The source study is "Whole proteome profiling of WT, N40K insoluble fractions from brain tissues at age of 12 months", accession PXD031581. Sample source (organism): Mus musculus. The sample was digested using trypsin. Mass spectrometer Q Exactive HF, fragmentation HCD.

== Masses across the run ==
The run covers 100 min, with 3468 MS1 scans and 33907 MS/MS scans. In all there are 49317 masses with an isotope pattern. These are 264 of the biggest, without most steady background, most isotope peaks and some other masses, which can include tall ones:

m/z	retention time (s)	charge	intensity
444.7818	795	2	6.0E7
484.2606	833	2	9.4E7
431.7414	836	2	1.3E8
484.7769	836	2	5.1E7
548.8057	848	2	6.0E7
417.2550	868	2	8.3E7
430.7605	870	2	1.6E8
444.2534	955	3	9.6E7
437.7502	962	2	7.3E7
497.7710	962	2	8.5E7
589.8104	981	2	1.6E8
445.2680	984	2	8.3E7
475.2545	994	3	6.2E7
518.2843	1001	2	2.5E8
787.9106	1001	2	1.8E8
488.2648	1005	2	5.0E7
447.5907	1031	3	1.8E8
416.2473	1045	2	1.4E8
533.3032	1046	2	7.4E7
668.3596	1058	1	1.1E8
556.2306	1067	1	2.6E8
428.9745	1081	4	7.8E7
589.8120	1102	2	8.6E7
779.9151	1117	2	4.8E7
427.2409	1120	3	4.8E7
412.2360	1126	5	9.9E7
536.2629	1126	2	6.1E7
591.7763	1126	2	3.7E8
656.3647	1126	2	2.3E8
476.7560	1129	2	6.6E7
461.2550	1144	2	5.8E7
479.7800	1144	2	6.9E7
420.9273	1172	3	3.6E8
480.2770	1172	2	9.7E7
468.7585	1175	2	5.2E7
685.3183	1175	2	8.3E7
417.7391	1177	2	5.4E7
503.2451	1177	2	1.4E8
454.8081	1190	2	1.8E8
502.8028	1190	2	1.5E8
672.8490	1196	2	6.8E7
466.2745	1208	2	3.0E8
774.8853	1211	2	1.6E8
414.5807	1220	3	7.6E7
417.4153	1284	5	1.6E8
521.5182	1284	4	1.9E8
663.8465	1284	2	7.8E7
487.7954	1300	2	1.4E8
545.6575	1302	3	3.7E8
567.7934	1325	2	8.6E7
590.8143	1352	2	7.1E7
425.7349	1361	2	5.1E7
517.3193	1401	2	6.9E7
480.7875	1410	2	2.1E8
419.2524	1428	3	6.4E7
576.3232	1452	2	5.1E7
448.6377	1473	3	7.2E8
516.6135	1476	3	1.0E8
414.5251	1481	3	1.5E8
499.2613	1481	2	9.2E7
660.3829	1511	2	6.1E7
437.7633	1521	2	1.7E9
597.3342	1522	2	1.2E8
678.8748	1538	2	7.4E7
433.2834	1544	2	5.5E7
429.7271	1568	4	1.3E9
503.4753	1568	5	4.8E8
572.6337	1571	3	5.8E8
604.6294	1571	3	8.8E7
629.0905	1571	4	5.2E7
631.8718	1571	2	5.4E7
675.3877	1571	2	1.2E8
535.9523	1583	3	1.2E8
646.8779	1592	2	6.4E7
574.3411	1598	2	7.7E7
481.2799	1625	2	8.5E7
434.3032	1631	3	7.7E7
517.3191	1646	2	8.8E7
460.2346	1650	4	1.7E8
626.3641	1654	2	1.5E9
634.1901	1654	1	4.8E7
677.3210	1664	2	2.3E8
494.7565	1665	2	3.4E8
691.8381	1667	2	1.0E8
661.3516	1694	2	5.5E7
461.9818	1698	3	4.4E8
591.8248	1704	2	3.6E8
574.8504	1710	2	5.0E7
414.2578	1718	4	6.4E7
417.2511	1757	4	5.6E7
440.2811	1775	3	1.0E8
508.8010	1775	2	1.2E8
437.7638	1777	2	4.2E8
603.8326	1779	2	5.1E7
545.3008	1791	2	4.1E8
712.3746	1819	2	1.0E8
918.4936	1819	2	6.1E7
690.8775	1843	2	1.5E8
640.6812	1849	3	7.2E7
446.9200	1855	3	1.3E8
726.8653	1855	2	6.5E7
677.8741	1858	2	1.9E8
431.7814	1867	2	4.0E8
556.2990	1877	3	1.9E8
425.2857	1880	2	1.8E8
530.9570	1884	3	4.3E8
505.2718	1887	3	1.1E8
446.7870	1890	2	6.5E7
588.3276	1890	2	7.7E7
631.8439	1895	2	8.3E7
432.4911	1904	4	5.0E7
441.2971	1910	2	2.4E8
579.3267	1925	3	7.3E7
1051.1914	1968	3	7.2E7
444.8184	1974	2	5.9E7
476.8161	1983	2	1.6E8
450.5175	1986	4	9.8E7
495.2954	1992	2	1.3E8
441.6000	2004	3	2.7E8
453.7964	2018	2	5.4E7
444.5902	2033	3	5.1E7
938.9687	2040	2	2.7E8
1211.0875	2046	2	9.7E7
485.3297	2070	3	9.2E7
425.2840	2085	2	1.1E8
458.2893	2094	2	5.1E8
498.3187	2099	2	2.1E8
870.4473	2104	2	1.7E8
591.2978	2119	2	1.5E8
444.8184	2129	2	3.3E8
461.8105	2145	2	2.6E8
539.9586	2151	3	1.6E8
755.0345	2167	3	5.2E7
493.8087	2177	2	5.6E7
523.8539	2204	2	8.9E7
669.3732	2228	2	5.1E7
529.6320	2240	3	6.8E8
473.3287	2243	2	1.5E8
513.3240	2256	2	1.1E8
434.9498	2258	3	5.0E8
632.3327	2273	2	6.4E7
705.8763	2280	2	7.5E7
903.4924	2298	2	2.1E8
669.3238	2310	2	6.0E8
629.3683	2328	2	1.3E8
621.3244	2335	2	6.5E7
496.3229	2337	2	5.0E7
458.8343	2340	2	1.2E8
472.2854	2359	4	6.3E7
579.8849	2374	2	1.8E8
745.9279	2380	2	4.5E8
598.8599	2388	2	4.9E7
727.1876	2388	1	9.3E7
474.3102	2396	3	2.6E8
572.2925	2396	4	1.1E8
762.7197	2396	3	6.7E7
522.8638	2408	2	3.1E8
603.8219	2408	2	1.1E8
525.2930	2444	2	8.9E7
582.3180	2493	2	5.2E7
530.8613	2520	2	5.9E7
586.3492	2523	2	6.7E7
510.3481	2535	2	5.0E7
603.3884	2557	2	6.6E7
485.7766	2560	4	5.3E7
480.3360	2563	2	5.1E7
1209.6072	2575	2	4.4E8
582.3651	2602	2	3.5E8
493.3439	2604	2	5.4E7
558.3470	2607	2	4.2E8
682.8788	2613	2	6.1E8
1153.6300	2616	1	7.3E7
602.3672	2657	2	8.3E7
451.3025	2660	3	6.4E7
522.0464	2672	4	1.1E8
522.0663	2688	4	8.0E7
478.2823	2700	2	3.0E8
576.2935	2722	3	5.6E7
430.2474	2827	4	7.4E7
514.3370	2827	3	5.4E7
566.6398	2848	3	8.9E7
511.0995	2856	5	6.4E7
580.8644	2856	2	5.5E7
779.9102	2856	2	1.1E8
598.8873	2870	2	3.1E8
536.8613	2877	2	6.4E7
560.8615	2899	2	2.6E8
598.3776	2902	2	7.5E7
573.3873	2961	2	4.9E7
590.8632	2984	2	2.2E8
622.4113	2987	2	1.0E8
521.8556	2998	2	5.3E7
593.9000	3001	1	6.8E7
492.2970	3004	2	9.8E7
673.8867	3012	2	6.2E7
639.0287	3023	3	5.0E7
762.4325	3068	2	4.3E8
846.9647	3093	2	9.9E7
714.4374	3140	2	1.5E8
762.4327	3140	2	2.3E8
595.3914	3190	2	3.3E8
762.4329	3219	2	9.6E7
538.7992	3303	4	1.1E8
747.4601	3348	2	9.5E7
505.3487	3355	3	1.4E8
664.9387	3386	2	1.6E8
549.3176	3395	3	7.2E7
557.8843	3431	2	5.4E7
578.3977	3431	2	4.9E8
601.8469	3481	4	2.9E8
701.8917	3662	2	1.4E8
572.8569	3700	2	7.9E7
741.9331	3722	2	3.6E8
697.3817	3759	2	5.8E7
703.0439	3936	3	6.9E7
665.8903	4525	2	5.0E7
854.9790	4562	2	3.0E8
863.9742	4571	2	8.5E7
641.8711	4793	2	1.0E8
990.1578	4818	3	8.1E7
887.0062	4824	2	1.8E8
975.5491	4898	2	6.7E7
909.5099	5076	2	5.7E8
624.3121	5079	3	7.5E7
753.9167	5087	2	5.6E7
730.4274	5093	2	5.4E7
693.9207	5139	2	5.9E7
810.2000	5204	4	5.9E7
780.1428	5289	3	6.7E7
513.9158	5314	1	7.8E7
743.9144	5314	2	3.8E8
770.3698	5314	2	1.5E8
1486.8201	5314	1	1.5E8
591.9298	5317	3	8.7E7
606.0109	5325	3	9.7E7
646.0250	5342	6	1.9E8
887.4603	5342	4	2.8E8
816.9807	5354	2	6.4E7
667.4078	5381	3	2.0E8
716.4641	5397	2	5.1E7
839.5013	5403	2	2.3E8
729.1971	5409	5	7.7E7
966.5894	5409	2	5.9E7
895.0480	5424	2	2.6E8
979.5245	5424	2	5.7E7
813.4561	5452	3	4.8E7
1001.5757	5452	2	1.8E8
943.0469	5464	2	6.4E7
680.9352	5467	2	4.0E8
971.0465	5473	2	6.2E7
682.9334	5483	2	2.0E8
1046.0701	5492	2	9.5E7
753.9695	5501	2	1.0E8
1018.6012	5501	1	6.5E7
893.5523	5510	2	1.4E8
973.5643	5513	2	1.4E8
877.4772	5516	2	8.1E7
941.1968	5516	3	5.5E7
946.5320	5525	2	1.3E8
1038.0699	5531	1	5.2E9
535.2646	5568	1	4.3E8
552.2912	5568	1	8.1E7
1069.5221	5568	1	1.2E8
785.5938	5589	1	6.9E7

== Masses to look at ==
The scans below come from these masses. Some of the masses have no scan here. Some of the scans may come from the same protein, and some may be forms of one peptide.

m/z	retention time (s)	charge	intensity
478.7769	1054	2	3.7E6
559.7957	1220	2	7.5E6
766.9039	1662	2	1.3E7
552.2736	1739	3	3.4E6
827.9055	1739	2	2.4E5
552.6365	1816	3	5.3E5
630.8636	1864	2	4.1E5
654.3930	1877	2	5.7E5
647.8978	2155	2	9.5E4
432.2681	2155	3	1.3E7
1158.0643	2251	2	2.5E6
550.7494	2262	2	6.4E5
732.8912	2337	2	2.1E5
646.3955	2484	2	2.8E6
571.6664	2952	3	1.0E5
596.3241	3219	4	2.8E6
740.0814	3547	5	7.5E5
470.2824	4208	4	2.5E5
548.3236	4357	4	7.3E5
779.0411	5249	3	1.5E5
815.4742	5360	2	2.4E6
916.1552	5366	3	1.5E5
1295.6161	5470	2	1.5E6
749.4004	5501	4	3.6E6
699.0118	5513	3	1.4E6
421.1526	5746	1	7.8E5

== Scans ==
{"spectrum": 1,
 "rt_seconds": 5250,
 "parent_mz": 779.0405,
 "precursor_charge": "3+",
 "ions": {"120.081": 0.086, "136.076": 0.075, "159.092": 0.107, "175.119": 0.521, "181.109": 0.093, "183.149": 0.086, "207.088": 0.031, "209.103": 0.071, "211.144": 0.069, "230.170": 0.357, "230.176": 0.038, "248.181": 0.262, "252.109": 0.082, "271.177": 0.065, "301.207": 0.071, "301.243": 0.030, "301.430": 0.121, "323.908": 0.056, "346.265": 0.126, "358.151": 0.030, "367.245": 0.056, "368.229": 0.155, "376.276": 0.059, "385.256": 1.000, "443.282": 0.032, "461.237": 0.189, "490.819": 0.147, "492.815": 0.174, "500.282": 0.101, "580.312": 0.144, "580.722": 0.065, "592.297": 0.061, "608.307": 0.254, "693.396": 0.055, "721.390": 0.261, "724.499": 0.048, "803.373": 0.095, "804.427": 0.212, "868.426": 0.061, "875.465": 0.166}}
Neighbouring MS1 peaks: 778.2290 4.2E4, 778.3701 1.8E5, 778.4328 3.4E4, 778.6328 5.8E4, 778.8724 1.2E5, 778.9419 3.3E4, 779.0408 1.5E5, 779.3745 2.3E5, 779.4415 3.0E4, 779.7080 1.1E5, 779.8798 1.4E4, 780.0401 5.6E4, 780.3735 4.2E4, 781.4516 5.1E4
Candidate sequences: {"[+229.1629]-AC[+57.0215]FLM[+15.9949]AHNGWVMGDDPLR": "almost certain, 99%"}
Fragment ions: 120.081 [F immonium], 159.092 [W immonium], 175.119 [y1], 181.109 [AH-CO internal], 183.149 [PL-CO internal], 209.103 [AH internal], 211.144 [PL internal], 230.170 [whole tag], 252.109 [HN internal], 271.177 [y2-NH3], 301.207 [b1], 358.151 [NGW internal], 367.245 [y3-H2O], 368.229 [y3-NH3], 385.256 [y3], 461.237 [b2], 500.282 [y4], 580.312 [a3], 608.307 [b3], 693.396 [a4], 721.390 [b4], 803.373 [y7], 804.427 [b5-CH4SO], 868.426 [b5], 875.465 [b6-CH4SO]

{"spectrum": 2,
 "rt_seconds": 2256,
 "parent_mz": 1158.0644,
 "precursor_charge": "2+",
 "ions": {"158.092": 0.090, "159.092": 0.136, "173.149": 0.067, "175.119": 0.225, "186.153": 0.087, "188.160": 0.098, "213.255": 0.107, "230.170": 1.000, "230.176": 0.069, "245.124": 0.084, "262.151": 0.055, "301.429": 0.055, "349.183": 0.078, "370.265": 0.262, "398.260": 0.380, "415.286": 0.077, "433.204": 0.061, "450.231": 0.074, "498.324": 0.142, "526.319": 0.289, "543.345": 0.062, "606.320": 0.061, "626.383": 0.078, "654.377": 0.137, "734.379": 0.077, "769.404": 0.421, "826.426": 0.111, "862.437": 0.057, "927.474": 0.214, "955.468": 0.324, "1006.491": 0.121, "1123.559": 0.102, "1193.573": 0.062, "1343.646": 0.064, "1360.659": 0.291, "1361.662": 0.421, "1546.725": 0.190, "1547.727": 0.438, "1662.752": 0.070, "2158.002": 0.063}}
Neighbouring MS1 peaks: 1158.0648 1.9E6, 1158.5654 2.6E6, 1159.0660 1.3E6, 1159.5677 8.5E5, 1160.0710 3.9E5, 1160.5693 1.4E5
Candidate sequences: {"[+229.1629]-PAQQDGEPAWGSGAGAGVTSSR": "almost certain, 99%"}
Fragment ions: 158.092 [y1-NH3], 159.092 [W immonium], 175.119 [y1], 230.170 [whole tag], 245.124 [y2-NH3], 262.151 [y2], 349.183 [y3], 370.265 [a2], 398.260 [b2], 433.204 [y4-NH3], 450.231 [y4], 498.324 [a3], 526.319 [b3], 606.320 [y6], 626.383 [a4], 654.377 [b4], 734.379 [y8], 769.404 [b5], 826.426 [b6], 862.437 [y10], 927.474 [a7], 955.468 [b7], 1006.491 [y12], 1123.559 [b9], 1343.646 [y15-NH3], 1360.659 [y15], 1361.662 [y15 iso1], 1546.725 [y17]

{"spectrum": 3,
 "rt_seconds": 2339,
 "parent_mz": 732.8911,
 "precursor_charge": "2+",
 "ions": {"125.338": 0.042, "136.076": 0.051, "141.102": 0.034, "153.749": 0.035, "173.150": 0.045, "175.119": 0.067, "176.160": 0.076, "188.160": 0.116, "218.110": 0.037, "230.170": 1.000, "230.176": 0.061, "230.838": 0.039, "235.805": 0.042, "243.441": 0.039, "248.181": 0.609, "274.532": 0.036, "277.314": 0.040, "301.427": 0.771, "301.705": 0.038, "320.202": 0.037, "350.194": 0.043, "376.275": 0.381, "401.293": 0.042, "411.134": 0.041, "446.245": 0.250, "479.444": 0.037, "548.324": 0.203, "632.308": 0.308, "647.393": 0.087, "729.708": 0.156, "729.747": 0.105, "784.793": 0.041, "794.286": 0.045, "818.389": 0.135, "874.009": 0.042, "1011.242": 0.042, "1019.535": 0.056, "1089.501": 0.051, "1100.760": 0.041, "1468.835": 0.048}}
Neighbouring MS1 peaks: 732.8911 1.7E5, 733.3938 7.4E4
Candidate sequences: {"[+229.1629]-TDGEWVGDK[+229.1629]": "almost certain, 99%"}
Fragment ions: 230.170 [whole tag], 376.275 [y1], 446.245 [b2], 548.324 [y3], 632.308 [b4], 647.393 [y4], 818.389 [b5], 1019.535 [y7], 1089.501 [b8]

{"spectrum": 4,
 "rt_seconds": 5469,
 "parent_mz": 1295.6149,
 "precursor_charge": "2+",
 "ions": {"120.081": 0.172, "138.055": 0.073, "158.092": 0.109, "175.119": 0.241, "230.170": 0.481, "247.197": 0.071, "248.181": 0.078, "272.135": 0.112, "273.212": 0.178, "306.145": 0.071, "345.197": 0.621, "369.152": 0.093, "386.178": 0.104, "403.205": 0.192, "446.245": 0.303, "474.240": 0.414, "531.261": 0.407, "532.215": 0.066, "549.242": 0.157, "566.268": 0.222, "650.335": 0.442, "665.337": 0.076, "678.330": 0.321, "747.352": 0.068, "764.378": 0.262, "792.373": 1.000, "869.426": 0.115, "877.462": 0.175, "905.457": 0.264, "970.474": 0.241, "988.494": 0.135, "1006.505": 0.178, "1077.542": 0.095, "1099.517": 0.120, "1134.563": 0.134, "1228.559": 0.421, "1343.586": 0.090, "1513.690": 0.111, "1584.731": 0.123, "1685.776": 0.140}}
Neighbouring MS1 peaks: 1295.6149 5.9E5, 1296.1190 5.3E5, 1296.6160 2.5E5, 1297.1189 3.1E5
Candidate sequences: {"[+229.1629]-DEGFNITAGIDEETGFVYGGNR": "almost certain, 99%"}
Fragment ions: 120.081 [F immonium], 158.092 [y1-NH3], 175.119 [y1], 230.170 [whole tag], 272.135 [y2-NH3], 306.145 [TGF internal], 345.197 [b1], 386.178 [y4-NH3], 403.205 [y4], 446.245 [a2], 474.240 [b2], 531.261 [b3], 549.242 [y5-NH3], 566.268 [y5], 650.335 [a4], 665.337 [y6], 678.330 [b4], 764.378 [a5], 792.373 [b5], 869.426 [y8], 877.462 [a6], 905.457 [b6], 970.474 [y9], 988.494 [b7-H2O], 1006.505 [b7], 1077.542 [b8], 1099.517 [y10], 1134.563 [b9], 1228.559 [y11], 1343.586 [y12], 1513.690 [y14], 1584.731 [y15], 1685.776 [y16]

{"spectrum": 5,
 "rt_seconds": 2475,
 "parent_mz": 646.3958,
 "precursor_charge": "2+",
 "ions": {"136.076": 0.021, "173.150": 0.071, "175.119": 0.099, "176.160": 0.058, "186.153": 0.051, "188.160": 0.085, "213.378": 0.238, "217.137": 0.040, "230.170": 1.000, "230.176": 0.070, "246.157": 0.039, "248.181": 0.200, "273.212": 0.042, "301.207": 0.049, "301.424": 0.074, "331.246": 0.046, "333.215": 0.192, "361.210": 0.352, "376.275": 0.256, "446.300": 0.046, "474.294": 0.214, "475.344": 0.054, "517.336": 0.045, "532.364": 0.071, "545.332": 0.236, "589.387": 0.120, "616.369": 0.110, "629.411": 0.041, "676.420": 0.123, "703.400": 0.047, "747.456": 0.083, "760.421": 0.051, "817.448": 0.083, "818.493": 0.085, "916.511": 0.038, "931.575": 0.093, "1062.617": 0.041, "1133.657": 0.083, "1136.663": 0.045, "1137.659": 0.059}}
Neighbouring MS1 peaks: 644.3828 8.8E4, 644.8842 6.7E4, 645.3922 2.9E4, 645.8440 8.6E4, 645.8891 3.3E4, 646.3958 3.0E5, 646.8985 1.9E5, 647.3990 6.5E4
Candidate sequences: {"[+229.1629]-MLAASGGVK[+229.1629]": "almost certain, 99%"}
Fragment ions: 230.170 [whole tag], 333.215 [a1], 361.210 [b1], 376.275 [y1], 446.300 [a2], 474.294 [b2], 475.344 [y2], 517.336 [a3], 532.364 [y3], 545.332 [b3], 589.387 [y4], 616.369 [b4], 676.420 [y5], 703.400 [b5], 747.456 [y6], 760.421 [b6], 817.448 [b7], 818.493 [y7], 916.511 [b8], 931.575 [y8]

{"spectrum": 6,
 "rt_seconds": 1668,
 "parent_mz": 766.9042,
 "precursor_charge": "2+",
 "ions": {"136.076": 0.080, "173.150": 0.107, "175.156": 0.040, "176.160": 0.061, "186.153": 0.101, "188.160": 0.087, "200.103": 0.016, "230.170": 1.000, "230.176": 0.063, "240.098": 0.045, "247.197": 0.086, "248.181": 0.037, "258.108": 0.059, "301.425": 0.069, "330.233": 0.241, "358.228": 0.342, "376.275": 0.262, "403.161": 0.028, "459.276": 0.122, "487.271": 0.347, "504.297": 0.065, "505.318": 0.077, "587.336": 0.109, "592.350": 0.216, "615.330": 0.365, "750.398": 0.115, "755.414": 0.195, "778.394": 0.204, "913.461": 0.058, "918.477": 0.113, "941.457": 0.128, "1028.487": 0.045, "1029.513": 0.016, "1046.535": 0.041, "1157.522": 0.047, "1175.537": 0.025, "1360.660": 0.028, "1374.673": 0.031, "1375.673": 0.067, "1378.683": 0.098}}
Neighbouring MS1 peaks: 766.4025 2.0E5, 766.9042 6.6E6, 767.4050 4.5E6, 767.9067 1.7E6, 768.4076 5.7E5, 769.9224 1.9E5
Candidate sequences: {"[+229.1629]-QEQYYSEK[+229.1629]": "almost certain, 99%"}
Fragment ions: 136.076 [Y immonium], 230.170 [whole tag], 240.098 [EQ-H2O internal], 258.108 [EQ internal], 330.233 [a1], 358.228 [b1], 376.275 [y1], 459.276 [a2], 487.271 [b2], 505.318 [y2], 587.336 [a3], 592.350 [y3], 615.330 [b3], 750.398 [a4], 755.414 [y4], 778.394 [b4], 913.461 [a5], 918.477 [y5], 941.457 [b5], 1028.487 [b6], 1029.513 [y6-NH3], 1046.535 [y6], 1157.522 [b7]

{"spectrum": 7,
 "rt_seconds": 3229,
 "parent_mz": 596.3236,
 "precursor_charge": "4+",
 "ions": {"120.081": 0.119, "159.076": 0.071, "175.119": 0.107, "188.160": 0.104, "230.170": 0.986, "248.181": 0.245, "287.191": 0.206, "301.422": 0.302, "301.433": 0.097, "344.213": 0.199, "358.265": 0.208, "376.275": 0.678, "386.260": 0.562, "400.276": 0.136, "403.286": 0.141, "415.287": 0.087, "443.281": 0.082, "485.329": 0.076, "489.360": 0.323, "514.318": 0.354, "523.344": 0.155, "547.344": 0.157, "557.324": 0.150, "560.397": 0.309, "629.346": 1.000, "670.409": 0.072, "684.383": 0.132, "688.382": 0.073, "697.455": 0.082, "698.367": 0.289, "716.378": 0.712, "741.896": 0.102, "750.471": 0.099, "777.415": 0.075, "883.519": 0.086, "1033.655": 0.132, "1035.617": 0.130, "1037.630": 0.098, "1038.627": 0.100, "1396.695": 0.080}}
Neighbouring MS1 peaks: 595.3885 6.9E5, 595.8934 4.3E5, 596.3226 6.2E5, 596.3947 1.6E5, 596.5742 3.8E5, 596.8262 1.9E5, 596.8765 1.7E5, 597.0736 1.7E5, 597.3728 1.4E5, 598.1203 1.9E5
Candidate sequences: {"[+229.1629]-GVQDSIADAEQRGEHAIK[+229.1629]": "almost certain, 99%"}
Fragment ions: 230.170 [whole tag], 287.191 [b1], 358.265 [a2], 376.275 [y1], 386.260 [b2], 489.360 [y2], 514.318 [b3], 560.397 [y3], 629.346 [b4], 684.383 [y10 2+], 688.382 [a5], 697.455 [y4], 698.367 [b5-H2O], 716.378 [b5], 741.896 [y11 2+], 777.415 [y12 2+], 883.519 [y6]

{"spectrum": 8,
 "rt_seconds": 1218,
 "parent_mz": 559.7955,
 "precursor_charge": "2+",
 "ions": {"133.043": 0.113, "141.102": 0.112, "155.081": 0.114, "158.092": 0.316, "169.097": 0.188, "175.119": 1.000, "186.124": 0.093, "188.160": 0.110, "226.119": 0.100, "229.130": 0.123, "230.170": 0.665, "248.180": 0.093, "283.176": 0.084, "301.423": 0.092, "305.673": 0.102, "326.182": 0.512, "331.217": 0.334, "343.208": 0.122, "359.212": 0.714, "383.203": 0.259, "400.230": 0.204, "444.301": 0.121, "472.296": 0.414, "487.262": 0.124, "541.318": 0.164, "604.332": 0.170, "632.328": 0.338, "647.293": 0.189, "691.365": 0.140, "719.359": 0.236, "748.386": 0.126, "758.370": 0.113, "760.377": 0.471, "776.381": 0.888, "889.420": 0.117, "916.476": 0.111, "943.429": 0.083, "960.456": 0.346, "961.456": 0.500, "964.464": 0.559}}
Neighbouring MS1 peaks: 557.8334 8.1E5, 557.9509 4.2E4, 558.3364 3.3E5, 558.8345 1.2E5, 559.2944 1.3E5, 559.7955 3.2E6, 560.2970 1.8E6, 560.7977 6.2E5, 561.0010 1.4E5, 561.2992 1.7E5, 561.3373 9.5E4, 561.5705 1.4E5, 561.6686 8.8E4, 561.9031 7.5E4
Candidate sequences: {"[+229.1629]-ELC[+57.0215]SGPAR": "almost certain, 99%"}
Fragment ions: 133.043 [C(cam) immonium], 141.102 [PA-CO internal], 155.081 [GP internal], 158.092 [y1-NH3], 169.097 [PA internal], 175.119 [y1], 226.119 [GPA internal], 229.130 [y2-NH3], 230.170 [whole tag], 326.182 [y3-NH3], 331.217 [a1], 343.208 [y3], 359.212 [b1], 383.203 [y4-NH3], 400.230 [y4], 444.301 [a2], 472.296 [b2], 487.262 [y5], 604.332 [a3], 632.328 [b3], 647.293 [y6], 691.365 [a4], 719.359 [b4], 748.386 [a5], 758.370 [b5-H2O], 760.377 [y7], 776.381 [b5]

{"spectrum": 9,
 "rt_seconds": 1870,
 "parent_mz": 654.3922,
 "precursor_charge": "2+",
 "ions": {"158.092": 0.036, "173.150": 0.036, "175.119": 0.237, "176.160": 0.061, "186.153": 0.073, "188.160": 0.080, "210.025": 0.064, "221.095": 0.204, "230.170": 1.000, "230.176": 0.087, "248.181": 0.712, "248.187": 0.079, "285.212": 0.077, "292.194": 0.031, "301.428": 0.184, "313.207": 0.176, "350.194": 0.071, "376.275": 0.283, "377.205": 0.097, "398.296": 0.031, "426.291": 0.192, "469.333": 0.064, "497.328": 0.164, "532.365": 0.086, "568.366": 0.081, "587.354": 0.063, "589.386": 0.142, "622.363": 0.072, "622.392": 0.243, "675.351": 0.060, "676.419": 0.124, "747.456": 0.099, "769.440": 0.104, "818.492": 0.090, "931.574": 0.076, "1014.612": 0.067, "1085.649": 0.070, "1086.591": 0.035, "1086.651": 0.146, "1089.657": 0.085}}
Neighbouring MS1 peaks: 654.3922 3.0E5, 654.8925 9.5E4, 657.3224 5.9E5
Relative to scan 5, the neutral mass is about 15.99 Da heavier. Recurring here: that scan's y1, y3, y4, y5, y6, y7 and y8. Moved by the same mass: scan 5's b1 to 377.205.
Candidate sequences: {"[+229.1629]-M[+15.9949]LAASGGVK[+229.1629]": "almost certain, 99%"}
Fragment ions: 230.170 [whole tag], 376.275 [y1], 377.205 [b1], 426.291 [b2-CH4SO], 497.328 [b3-CH4SO], 532.365 [y3], 568.366 [b4-CH4SO], 589.386 [y4], 622.392 [p-CH4SO 2+], 676.419 [y5], 747.456 [y6], 769.440 [b7-CH4SO], 818.492 [y7], 931.574 [y8]

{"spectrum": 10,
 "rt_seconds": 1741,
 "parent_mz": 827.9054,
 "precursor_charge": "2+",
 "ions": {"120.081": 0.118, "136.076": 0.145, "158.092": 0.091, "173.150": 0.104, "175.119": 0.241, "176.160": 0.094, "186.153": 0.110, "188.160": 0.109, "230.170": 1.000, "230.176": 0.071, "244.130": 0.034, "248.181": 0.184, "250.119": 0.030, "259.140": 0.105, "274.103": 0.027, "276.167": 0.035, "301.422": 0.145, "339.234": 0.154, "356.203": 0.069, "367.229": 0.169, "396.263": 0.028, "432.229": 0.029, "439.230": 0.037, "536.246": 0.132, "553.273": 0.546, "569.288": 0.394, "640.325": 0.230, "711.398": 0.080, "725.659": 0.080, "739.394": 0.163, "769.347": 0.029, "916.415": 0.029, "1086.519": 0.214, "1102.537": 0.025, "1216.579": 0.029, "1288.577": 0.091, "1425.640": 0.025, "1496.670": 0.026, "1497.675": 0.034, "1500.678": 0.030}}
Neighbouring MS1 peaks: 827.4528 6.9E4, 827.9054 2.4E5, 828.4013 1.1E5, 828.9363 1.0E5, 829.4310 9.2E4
Candidate sequences: {"[+229.1629]-HSDAVFTDNYTR": "almost certain, 99%"}
Fragment ions: 120.081 [F immonium], 136.076 [Y immonium], 158.092 [y1-NH3], 175.119 [y1], 230.170 [whole tag], 259.140 [y2-NH3], 274.103 [SDA internal], 276.167 [y2], 339.234 [a1], 367.229 [b1], 439.230 [y3], 536.246 [y4-NH3], 553.273 [y4], 569.288 [b3], 640.325 [b4], 711.398 [a5], 739.394 [b5], 769.347 [y6], 916.415 [y7], 1086.519 [y9], 1102.537 [b8], 1216.579 [b9], 1288.577 [y11]

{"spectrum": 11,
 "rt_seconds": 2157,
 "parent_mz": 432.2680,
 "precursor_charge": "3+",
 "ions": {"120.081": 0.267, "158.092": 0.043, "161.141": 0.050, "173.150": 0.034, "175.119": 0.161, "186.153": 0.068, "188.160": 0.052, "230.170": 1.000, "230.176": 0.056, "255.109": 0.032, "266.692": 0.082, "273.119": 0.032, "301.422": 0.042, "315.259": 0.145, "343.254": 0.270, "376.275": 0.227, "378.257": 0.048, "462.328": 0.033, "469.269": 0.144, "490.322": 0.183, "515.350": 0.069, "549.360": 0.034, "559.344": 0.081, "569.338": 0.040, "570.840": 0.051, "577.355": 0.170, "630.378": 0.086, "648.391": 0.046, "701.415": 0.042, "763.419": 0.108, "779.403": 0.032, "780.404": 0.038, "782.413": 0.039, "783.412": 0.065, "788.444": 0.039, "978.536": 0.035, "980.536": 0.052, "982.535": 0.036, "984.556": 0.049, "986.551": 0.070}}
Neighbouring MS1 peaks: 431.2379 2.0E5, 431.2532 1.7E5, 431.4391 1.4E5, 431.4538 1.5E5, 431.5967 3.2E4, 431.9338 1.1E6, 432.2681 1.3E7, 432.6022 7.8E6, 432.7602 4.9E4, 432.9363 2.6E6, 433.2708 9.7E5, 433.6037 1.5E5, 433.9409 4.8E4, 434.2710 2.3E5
Candidate sequences: {"[+229.1629]-LFSADRK[+229.1629]": "almost certain, 99%"}
Fragment ions: 120.081 [F immonium], 230.170 [whole tag], 266.692 [y2 2+], 315.259 [a1], 343.254 [b1], 376.275 [y1], 462.328 [a2], 490.322 [b2], 515.350 [y2-NH3], 549.360 [a3], 559.344 [b3-H2O], 577.355 [b3], 630.378 [b4-H2O], 648.391 [b4], 701.415 [y4-NH3], 763.419 [b5], 788.444 [y5-NH3]

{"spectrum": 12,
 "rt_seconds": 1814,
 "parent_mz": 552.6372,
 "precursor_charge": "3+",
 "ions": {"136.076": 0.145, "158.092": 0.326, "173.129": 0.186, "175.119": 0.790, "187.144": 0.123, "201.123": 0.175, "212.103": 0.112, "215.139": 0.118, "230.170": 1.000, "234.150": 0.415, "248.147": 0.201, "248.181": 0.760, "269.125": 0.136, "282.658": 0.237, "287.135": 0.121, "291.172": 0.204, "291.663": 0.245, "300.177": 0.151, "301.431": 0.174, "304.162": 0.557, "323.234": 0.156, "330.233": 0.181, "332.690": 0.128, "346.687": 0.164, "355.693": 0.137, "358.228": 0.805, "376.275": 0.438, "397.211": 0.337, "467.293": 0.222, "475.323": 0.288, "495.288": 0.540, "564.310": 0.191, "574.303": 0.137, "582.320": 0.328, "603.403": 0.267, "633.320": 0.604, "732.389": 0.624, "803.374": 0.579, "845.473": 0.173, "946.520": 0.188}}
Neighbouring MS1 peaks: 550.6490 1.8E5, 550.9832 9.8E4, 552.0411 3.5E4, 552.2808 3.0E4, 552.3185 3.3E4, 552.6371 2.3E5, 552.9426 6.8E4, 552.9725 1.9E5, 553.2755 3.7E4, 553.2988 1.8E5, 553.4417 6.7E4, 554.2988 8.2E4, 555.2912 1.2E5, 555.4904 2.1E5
Candidate sequences: {"[+229.1629]-QHSQTIVSLEER": "almost certain, 99%"}
Fragment ions: 158.092 [y1-NH3], 173.129 [SL-CO internal], 175.119 [y1], 187.144 [TI-CO internal], 201.123 [SL internal], 215.139 [TI internal], 230.170 [whole tag], 248.147 [b2 2+], 282.658 [b3-H2O 2+], 287.135 [y2-NH3], 291.663 [b3 2+], 304.162 [y2], 330.233 [a1], 346.687 [b4-H2O 2+], 355.693 [b4 2+], 358.228 [b1], 397.211 [b5-H2O 2+], 467.293 [a2], 495.288 [b2], 564.310 [b3-H2O], 582.320 [b3], 633.320 [y5], 732.389 [y6], 845.473 [y7], 946.520 [y8]

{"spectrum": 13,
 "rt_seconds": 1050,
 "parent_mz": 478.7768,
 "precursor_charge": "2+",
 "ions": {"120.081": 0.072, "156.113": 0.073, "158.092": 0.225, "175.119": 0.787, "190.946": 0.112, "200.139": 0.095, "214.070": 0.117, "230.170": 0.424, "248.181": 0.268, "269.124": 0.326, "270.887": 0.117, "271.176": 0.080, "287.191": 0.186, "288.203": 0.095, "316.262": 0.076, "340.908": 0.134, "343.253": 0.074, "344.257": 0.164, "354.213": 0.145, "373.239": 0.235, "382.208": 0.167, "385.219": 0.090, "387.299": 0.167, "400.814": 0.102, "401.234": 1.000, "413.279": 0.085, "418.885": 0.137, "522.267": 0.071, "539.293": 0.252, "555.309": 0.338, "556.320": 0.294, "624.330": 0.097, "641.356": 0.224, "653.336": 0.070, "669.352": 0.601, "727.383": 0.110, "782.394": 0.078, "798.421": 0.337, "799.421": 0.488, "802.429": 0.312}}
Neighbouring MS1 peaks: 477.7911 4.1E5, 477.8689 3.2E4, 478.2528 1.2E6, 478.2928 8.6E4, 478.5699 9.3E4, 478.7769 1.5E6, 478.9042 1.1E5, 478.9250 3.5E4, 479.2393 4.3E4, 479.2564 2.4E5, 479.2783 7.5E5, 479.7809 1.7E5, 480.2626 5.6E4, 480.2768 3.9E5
Candidate sequences: {"[+229.1629]-GNPGNIR": "almost certain, 99%"}
Fragment ions: 158.092 [y1-NH3], 175.119 [y1], 230.170 [whole tag], 269.124 [NPG internal], 271.176 [y2-NH3], 287.191 [b1], 288.203 [y2], 373.239 [a2], 382.208 [PGNI internal], 385.219 [y3-NH3], 401.234 [b2], 539.293 [y5-NH3], 555.309 [b4], 556.320 [y5], 641.356 [a5], 653.336 [y6-NH3], 669.352 [b5]

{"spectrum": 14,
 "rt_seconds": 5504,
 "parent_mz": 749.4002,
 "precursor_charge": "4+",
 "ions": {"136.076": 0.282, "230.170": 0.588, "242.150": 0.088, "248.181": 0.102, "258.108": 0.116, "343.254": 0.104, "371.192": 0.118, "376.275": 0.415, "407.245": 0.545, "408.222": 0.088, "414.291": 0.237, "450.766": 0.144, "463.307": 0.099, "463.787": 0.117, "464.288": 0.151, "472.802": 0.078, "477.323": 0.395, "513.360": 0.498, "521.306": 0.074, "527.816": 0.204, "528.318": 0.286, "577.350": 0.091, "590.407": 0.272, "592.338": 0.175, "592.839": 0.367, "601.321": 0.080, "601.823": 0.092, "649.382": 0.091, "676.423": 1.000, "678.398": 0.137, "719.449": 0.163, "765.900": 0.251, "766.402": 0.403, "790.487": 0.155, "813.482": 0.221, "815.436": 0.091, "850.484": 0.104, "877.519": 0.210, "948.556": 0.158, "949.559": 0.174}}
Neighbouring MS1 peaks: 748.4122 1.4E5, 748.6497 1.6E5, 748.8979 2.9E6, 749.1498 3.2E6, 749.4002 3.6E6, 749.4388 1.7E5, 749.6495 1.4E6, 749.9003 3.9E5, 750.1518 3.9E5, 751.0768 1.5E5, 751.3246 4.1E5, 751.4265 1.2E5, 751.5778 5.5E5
Candidate sequences: {"[+229.1629]-REWNILC[+57.0215]ITDVVYNHTATNSK[+229.1629] with an M+2 precursor": "highly likely, 85%", "[+229.1629]-REWNILC[+57.0215]ITDVVYN[+0.9840]HTATNSK[+229.1629] with an M+1 precursor": "less likely, 5%"}
Either deamidation, or the instrument picked a heavier isotope.
Fragment ions (top candidate): 136.076 [Y immonium], 230.170 [whole tag], 376.275 [y1], 408.222 [b4 2+], 463.307 [y2], 521.306 [b6 2+], 577.350 [y3], 601.321 [b7 2+], 601.823 [b7 2+ iso1], 678.398 [y4], 765.900 [b10 2+], 766.402 [b10 2+ iso1], 815.436 [b4], 850.484 [y6]

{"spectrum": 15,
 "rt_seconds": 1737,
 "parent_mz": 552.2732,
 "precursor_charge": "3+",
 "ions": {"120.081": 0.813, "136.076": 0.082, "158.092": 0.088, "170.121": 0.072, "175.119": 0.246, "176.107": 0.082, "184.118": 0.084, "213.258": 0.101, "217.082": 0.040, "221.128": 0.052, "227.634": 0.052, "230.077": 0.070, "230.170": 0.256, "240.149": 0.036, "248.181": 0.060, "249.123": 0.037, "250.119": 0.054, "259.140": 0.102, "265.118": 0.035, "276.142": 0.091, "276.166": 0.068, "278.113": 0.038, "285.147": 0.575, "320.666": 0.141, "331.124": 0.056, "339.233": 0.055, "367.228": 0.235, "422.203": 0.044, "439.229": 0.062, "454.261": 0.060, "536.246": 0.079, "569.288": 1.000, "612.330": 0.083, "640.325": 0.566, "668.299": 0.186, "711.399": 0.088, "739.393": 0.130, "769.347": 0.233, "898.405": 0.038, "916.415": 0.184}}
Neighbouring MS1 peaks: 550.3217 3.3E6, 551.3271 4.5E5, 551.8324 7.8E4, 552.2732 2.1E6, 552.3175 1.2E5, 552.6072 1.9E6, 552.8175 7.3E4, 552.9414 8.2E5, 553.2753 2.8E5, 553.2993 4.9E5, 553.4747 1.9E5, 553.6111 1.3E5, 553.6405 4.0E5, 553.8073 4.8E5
The same neutral mass as scan 10, in a different charge state and at about the same time. The peaks in common include scan 10's b3, b4, b5, y1, y2, y3, y6 and y7.
Candidate sequences: {"[+229.1629]-HSDAVFTDNYTR": "almost certain, 99%"}
Fragment ions: 120.081 [F immonium], 136.076 [Y immonium], 158.092 [y1-NH3], 175.119 [y1], 184.118 [b1 2+], 217.082 [TD internal], 221.128 [FT-CO internal], 227.634 [b2 2+], 230.077 [DN internal], 230.170 [whole tag], 249.123 [FT internal], 250.119 [NY-CO internal], 259.140 [y2-NH3], 265.118 [YT internal], 276.142 [b3-H2O 2+], 276.166 [y2], 278.113 [NY internal], 285.147 [b3 2+], 320.666 [b4 2+], 331.124 [TDN internal], 339.233 [a1], 367.228 [b1], 422.203 [y3-NH3], 439.229 [y3], 454.261 [b2], 536.246 [y4-NH3], 569.288 [b3], 612.330 [a4], 640.325 [b4], 668.299 [y5], 711.399 [a5], 739.393 [b5], 769.347 [y6], 898.405 [y7-H2O], 916.415 [y7]

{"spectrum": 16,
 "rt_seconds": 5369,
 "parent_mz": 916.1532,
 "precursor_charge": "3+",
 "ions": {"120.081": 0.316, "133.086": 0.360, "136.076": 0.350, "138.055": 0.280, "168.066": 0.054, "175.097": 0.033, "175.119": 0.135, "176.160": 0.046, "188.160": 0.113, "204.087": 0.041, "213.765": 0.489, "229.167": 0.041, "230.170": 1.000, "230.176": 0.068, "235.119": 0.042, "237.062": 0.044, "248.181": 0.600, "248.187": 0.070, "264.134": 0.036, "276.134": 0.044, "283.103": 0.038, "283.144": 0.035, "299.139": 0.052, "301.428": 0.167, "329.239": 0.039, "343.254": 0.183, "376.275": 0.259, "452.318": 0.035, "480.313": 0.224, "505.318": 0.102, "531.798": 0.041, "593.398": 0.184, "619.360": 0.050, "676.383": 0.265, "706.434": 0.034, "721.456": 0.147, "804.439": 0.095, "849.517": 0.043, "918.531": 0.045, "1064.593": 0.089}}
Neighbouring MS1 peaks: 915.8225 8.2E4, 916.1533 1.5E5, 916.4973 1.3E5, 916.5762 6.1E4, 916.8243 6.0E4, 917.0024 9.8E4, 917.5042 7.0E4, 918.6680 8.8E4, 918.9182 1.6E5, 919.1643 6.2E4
Candidate sequences: {"[+229.1629]-LHLQQSGSFQYYFLQGNEK[+229.1629] with an M+1 precursor": "almost certain, 98%"}
Fragment ions: 120.081 [F immonium], 136.076 [Y immonium], 230.170 [whole tag], 343.254 [b1], 376.275 [y1], 452.318 [a2], 480.313 [b2], 505.318 [y2], 531.798 [b8-H2O 2+], 593.398 [b3], 619.360 [y3], 676.383 [y4], 721.456 [b4], 804.439 [y5], 849.517 [b5], 918.531 [b6-H2O], 1064.593 [y7]

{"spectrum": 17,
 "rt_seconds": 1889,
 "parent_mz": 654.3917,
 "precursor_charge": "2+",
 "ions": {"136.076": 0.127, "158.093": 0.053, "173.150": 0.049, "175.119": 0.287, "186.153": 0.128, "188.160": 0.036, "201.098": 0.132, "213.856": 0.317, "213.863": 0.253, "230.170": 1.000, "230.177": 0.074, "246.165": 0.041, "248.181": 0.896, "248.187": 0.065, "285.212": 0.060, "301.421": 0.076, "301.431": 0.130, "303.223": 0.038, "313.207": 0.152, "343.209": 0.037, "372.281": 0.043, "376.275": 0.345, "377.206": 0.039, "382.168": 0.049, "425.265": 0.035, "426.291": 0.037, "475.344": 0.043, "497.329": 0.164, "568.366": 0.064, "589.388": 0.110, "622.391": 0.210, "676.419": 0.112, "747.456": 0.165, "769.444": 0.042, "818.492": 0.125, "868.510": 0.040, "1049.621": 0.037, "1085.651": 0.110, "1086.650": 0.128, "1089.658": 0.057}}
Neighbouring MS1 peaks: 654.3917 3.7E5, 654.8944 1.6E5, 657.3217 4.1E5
Same precursor as scan 9 and at about the same time. Shared peaks include scan 9's b1, y1, y4, y5, y6 and y7.
Candidate sequences: {"[+229.1629]-M[+15.9949]LAASGGVK[+229.1629]": "almost certain, 99%"}
Fragment ions: 230.170 [whole tag], 376.275 [y1], 377.206 [b1], 426.291 [b2-CH4SO], 475.344 [y2], 497.329 [b3-CH4SO], 568.366 [b4-CH4SO], 589.388 [y4], 622.391 [p-CH4SO 2+], 676.419 [y5], 747.456 [y6], 769.444 [b7-CH4SO], 818.492 [y7], 868.510 [b8-CH4SO]

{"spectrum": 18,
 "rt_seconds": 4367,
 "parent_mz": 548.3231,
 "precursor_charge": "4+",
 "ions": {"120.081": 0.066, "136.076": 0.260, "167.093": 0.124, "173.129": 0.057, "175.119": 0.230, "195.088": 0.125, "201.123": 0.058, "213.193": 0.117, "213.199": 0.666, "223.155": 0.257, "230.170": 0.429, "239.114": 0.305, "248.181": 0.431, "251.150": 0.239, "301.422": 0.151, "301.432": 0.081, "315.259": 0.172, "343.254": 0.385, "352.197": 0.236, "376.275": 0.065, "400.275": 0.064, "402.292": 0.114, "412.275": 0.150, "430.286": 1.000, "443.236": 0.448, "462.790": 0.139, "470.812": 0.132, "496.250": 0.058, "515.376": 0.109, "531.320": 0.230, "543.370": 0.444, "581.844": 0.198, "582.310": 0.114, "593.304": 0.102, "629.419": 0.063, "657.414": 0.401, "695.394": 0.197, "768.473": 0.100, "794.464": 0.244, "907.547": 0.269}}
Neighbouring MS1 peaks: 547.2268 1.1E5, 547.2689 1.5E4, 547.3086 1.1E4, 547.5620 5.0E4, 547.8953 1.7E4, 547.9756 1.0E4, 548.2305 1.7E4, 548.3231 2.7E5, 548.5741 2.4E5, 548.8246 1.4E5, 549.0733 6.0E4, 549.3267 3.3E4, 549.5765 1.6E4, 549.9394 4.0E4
Candidate sequences: {"[+229.1629]-LSLNNGSITHLVIRPNGR": "almost certain, 99%"}
Fragment ions: 173.129 [SL-CO internal], 175.119 [y1], 201.123 [SL internal], 223.155 [HL-CO internal], 230.170 [whole tag], 239.114 [TH internal], 251.150 [HL internal], 315.259 [a1], 343.254 [b1], 352.197 [ITH internal], 402.292 [a2], 412.275 [b2-H2O], 430.286 [b2], 443.236 [y4], 462.790 [y8 2+], 515.376 [a3], 531.320 [y9 2+], 543.370 [b3], 581.844 [y10 2+], 582.310 [y5-NH3], 629.419 [a4], 657.414 [b4], 695.394 [y6-NH3], 794.464 [y7-NH3], 907.547 [y8-NH3]

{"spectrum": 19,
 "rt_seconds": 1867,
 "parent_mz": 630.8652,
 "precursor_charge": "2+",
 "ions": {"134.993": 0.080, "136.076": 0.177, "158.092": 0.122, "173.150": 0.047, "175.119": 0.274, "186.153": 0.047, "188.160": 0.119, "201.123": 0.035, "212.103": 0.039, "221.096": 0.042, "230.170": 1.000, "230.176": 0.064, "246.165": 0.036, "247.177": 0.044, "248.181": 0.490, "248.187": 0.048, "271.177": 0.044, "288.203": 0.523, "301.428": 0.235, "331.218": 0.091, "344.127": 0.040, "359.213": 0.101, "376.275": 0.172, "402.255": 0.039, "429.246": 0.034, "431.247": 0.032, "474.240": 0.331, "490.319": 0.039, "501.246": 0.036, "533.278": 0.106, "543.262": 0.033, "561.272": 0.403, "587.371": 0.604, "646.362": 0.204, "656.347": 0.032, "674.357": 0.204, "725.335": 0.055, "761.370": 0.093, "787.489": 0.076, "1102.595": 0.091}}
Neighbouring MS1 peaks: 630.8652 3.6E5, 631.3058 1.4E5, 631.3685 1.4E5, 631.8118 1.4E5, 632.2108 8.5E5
Candidate sequences: {"[+229.1629]-EDSLPNK[+229.1629]": "highly likely, 90%"}
Fragment ions: 230.170 [whole tag], 331.218 [a1], 359.213 [b1], 376.275 [y1], 474.240 [b2], 490.319 [y2], 533.278 [a3], 543.262 [b3-H2O], 561.272 [b3], 587.371 [y3], 646.362 [a4], 656.347 [b4-H2O], 674.357 [b4], 787.489 [y5]

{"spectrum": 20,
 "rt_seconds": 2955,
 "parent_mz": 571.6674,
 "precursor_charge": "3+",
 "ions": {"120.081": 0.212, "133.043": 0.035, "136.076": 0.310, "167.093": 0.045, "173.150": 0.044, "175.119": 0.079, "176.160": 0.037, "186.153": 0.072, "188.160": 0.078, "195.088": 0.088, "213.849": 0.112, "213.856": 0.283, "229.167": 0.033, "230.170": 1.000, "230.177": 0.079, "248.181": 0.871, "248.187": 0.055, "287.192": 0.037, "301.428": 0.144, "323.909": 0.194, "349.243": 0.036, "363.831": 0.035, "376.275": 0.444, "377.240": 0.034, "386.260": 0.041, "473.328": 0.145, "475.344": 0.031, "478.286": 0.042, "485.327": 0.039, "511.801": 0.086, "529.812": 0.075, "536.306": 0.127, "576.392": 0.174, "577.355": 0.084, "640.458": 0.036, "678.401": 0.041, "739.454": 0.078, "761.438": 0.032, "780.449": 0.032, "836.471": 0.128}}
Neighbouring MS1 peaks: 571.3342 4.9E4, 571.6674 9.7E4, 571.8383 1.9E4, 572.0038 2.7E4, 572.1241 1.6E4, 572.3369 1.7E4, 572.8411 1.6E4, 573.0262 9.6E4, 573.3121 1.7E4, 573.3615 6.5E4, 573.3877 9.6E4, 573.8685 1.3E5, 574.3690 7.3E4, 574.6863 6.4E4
Candidate sequences: {"[+229.1629]-FTVTTGHYTVK[+229.1629] with an M+1 precursor": "almost certain, 99%"}
Fragment ions: 120.081 [F immonium], 136.076 [Y immonium], 230.170 [whole tag], 349.243 [a1], 376.275 [y1], 377.240 [b1], 475.344 [y2], 478.286 [b2], 576.392 [y3], 577.355 [b3], 678.401 [b4], 739.454 [y4], 761.438 [b5-H2O], 836.471 [b6]

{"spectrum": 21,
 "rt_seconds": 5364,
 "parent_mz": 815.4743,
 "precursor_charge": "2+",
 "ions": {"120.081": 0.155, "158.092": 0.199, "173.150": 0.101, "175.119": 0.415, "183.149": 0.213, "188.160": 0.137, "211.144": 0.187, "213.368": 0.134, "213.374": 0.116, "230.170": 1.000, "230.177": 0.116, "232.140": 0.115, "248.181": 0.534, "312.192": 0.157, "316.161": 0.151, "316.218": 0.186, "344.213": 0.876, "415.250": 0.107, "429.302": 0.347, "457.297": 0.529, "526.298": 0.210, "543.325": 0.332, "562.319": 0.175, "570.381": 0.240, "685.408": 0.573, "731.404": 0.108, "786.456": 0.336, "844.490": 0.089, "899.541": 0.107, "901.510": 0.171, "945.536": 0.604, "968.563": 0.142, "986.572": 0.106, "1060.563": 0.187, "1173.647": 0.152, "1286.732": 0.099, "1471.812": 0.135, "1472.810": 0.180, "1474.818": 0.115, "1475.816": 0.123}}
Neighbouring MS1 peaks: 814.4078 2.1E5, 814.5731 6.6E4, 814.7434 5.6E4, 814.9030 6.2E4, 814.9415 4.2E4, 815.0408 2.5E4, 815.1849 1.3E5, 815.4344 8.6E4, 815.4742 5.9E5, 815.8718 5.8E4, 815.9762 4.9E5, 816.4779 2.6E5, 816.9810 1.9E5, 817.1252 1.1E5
Candidate sequences: {"[+229.1629]-NLIDTLSTPLTGR": "almost certain, 99%"}
Fragment ions: 158.092 [y1-NH3], 175.119 [y1], 183.149 [PL-CO internal], 211.144 [PL internal], 230.170 [whole tag], 232.140 [y2], 312.192 [TPL internal], 316.161 [y3-NH3], 316.218 [a1], 344.213 [b1], 429.302 [a2], 457.297 [b2], 526.298 [y5-NH3], 543.325 [y5], 570.381 [b3], 685.408 [b4], 731.404 [y7], 786.456 [b5], 844.490 [y8], 899.541 [b6], 945.536 [y9], 968.563 [b7-H2O], 986.572 [b7], 1060.563 [y10], 1173.647 [y11], 1286.732 [y12]

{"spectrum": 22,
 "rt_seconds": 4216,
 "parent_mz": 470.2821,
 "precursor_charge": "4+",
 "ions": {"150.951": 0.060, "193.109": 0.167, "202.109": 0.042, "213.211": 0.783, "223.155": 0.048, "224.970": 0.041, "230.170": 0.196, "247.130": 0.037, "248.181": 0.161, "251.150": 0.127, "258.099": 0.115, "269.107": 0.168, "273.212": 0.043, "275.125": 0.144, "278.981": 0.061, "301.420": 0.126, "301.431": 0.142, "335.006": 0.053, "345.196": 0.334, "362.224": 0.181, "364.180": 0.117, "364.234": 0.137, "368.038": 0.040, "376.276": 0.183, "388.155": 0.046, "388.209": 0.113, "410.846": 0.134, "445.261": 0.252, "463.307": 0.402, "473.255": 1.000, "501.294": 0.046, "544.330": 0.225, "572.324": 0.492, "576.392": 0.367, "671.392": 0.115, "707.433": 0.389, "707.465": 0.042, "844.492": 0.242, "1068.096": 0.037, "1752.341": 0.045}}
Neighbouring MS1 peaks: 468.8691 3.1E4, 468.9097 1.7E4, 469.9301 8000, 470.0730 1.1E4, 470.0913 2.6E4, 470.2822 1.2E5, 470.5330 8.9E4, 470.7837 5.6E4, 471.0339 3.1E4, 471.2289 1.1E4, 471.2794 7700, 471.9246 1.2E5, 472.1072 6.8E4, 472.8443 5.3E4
Candidate sequences: {"[+229.1629]-DQVVILHHMLSK[+229.1629]": "almost certain, 99%"}
Fragment ions: 223.155 [y2-H2O 2+], 230.170 [whole tag], 247.130 [HH-CO internal], 251.150 [LH internal], 269.107 [HM internal], 275.125 [HH internal], 345.196 [b1], 364.234 [ILH internal], 376.276 [y1], 388.209 [LHH internal], 445.261 [a2], 463.307 [y2], 473.255 [b2], 501.294 [ILHH internal], 544.330 [a3], 572.324 [b3], 576.392 [y3], 671.392 [b4], 707.433 [y4], 844.492 [y5]

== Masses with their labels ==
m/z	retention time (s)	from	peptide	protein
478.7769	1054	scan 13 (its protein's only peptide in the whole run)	[+229.1629]-GNPGNIR	C1qa (rests on one peptide)
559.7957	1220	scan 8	[+229.1629]-ELC[+57.0215]SGPAR	Rtn1
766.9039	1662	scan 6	[+229.1629]-QEQYYSEK[+229.1629]	Plcb1
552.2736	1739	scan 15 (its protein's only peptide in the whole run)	[+229.1629]-HSDAVFTDNYTR	Vip (rests on one peptide)
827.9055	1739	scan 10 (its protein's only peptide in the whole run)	[+229.1629]-HSDAVFTDNYTR	Vip (rests on one peptide)
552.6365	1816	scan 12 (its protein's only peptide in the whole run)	[+229.1629]-QHSQTIVSLEER	Fhad1 (rests on one peptide)
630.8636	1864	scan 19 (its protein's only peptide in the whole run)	[+229.1629]-EDSLPNK[+229.1629]	Utp14a (rests on one peptide)
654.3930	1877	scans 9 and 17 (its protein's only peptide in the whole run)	[+229.1629]-M[+15.9949]LAASGGVK[+229.1629]	Tbk1 (rests on one peptide)
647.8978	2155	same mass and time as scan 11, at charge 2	[+229.1629]-LFSADRK[+229.1629]	Plcb1
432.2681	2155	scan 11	[+229.1629]-LFSADRK[+229.1629]	Plcb1
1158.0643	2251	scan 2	[+229.1629]-PAQQDGEPAWGSGAGAGVTSSR	Rtn1
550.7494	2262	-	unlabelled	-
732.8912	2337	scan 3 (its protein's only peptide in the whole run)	[+229.1629]-TDGEWVGDK[+229.1629]	Zbtb4 (rests on one peptide)
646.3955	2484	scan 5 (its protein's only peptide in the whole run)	[+229.1629]-MLAASGGVK[+229.1629]	Tbk1 (rests on one peptide)
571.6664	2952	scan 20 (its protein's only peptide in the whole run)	[+229.1629]-FTVTTGHYTVK[+229.1629] with an M+1 precursor	Trappc10 (rests on one peptide)
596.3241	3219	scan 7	[+229.1629]-GVQDSIADAEQRGEHAIK[+229.1629]	Krt2 (or a close relative), a contaminant
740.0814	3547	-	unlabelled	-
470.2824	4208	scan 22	[+229.1629]-DQVVILHHMLSK[+229.1629]	Nat10
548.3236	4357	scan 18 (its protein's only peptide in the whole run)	[+229.1629]-LSLNNGSITHLVIRPNGR	Pgam5 (rests on one peptide)
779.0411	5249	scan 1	[+229.1629]-AC[+57.0215]FLM[+15.9949]AHNGWVMGDDPLR	Agl
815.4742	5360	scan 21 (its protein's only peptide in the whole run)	[+229.1629]-NLIDTLSTPLTGR	Arfgef3 (rests on one peptide)
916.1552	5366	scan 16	[+229.1629]-LHLQQSGSFQYYFLQGNEK[+229.1629] with an M+1 precursor	Agl
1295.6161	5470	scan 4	[+229.1629]-DEGFNITAGIDEETGFVYGGNR	Agl
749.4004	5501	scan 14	[+229.1629]-REWNILC[+57.0215]ITDVVYNHTATNSK[+229.1629] with an M+2 precursor	Agl
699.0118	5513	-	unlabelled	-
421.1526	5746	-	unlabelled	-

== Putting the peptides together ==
- Scans 1, 4, 14 and 16: 4 peptides of Glycogen debranching enzyme (Agl, F8VPN4). These scans cover residues 83-101, 206-226, 452-469 and 1232-1253 of its 1532 residues.
- Scans 2 and 8: 2 peptides of Reticulon-1 (Rtn1, Q8K0T0). These scans cover residues 40-69 of its 780 residues.
- Scans 6 and 11: 2 peptides of 1-phosphatidylinositol 4,5-bisphosphate phosphodiesterase beta-1 (Plcb1, Q9Z1B3). These scans cover residues 177-183 and 1021-1028 of its 1216 residues.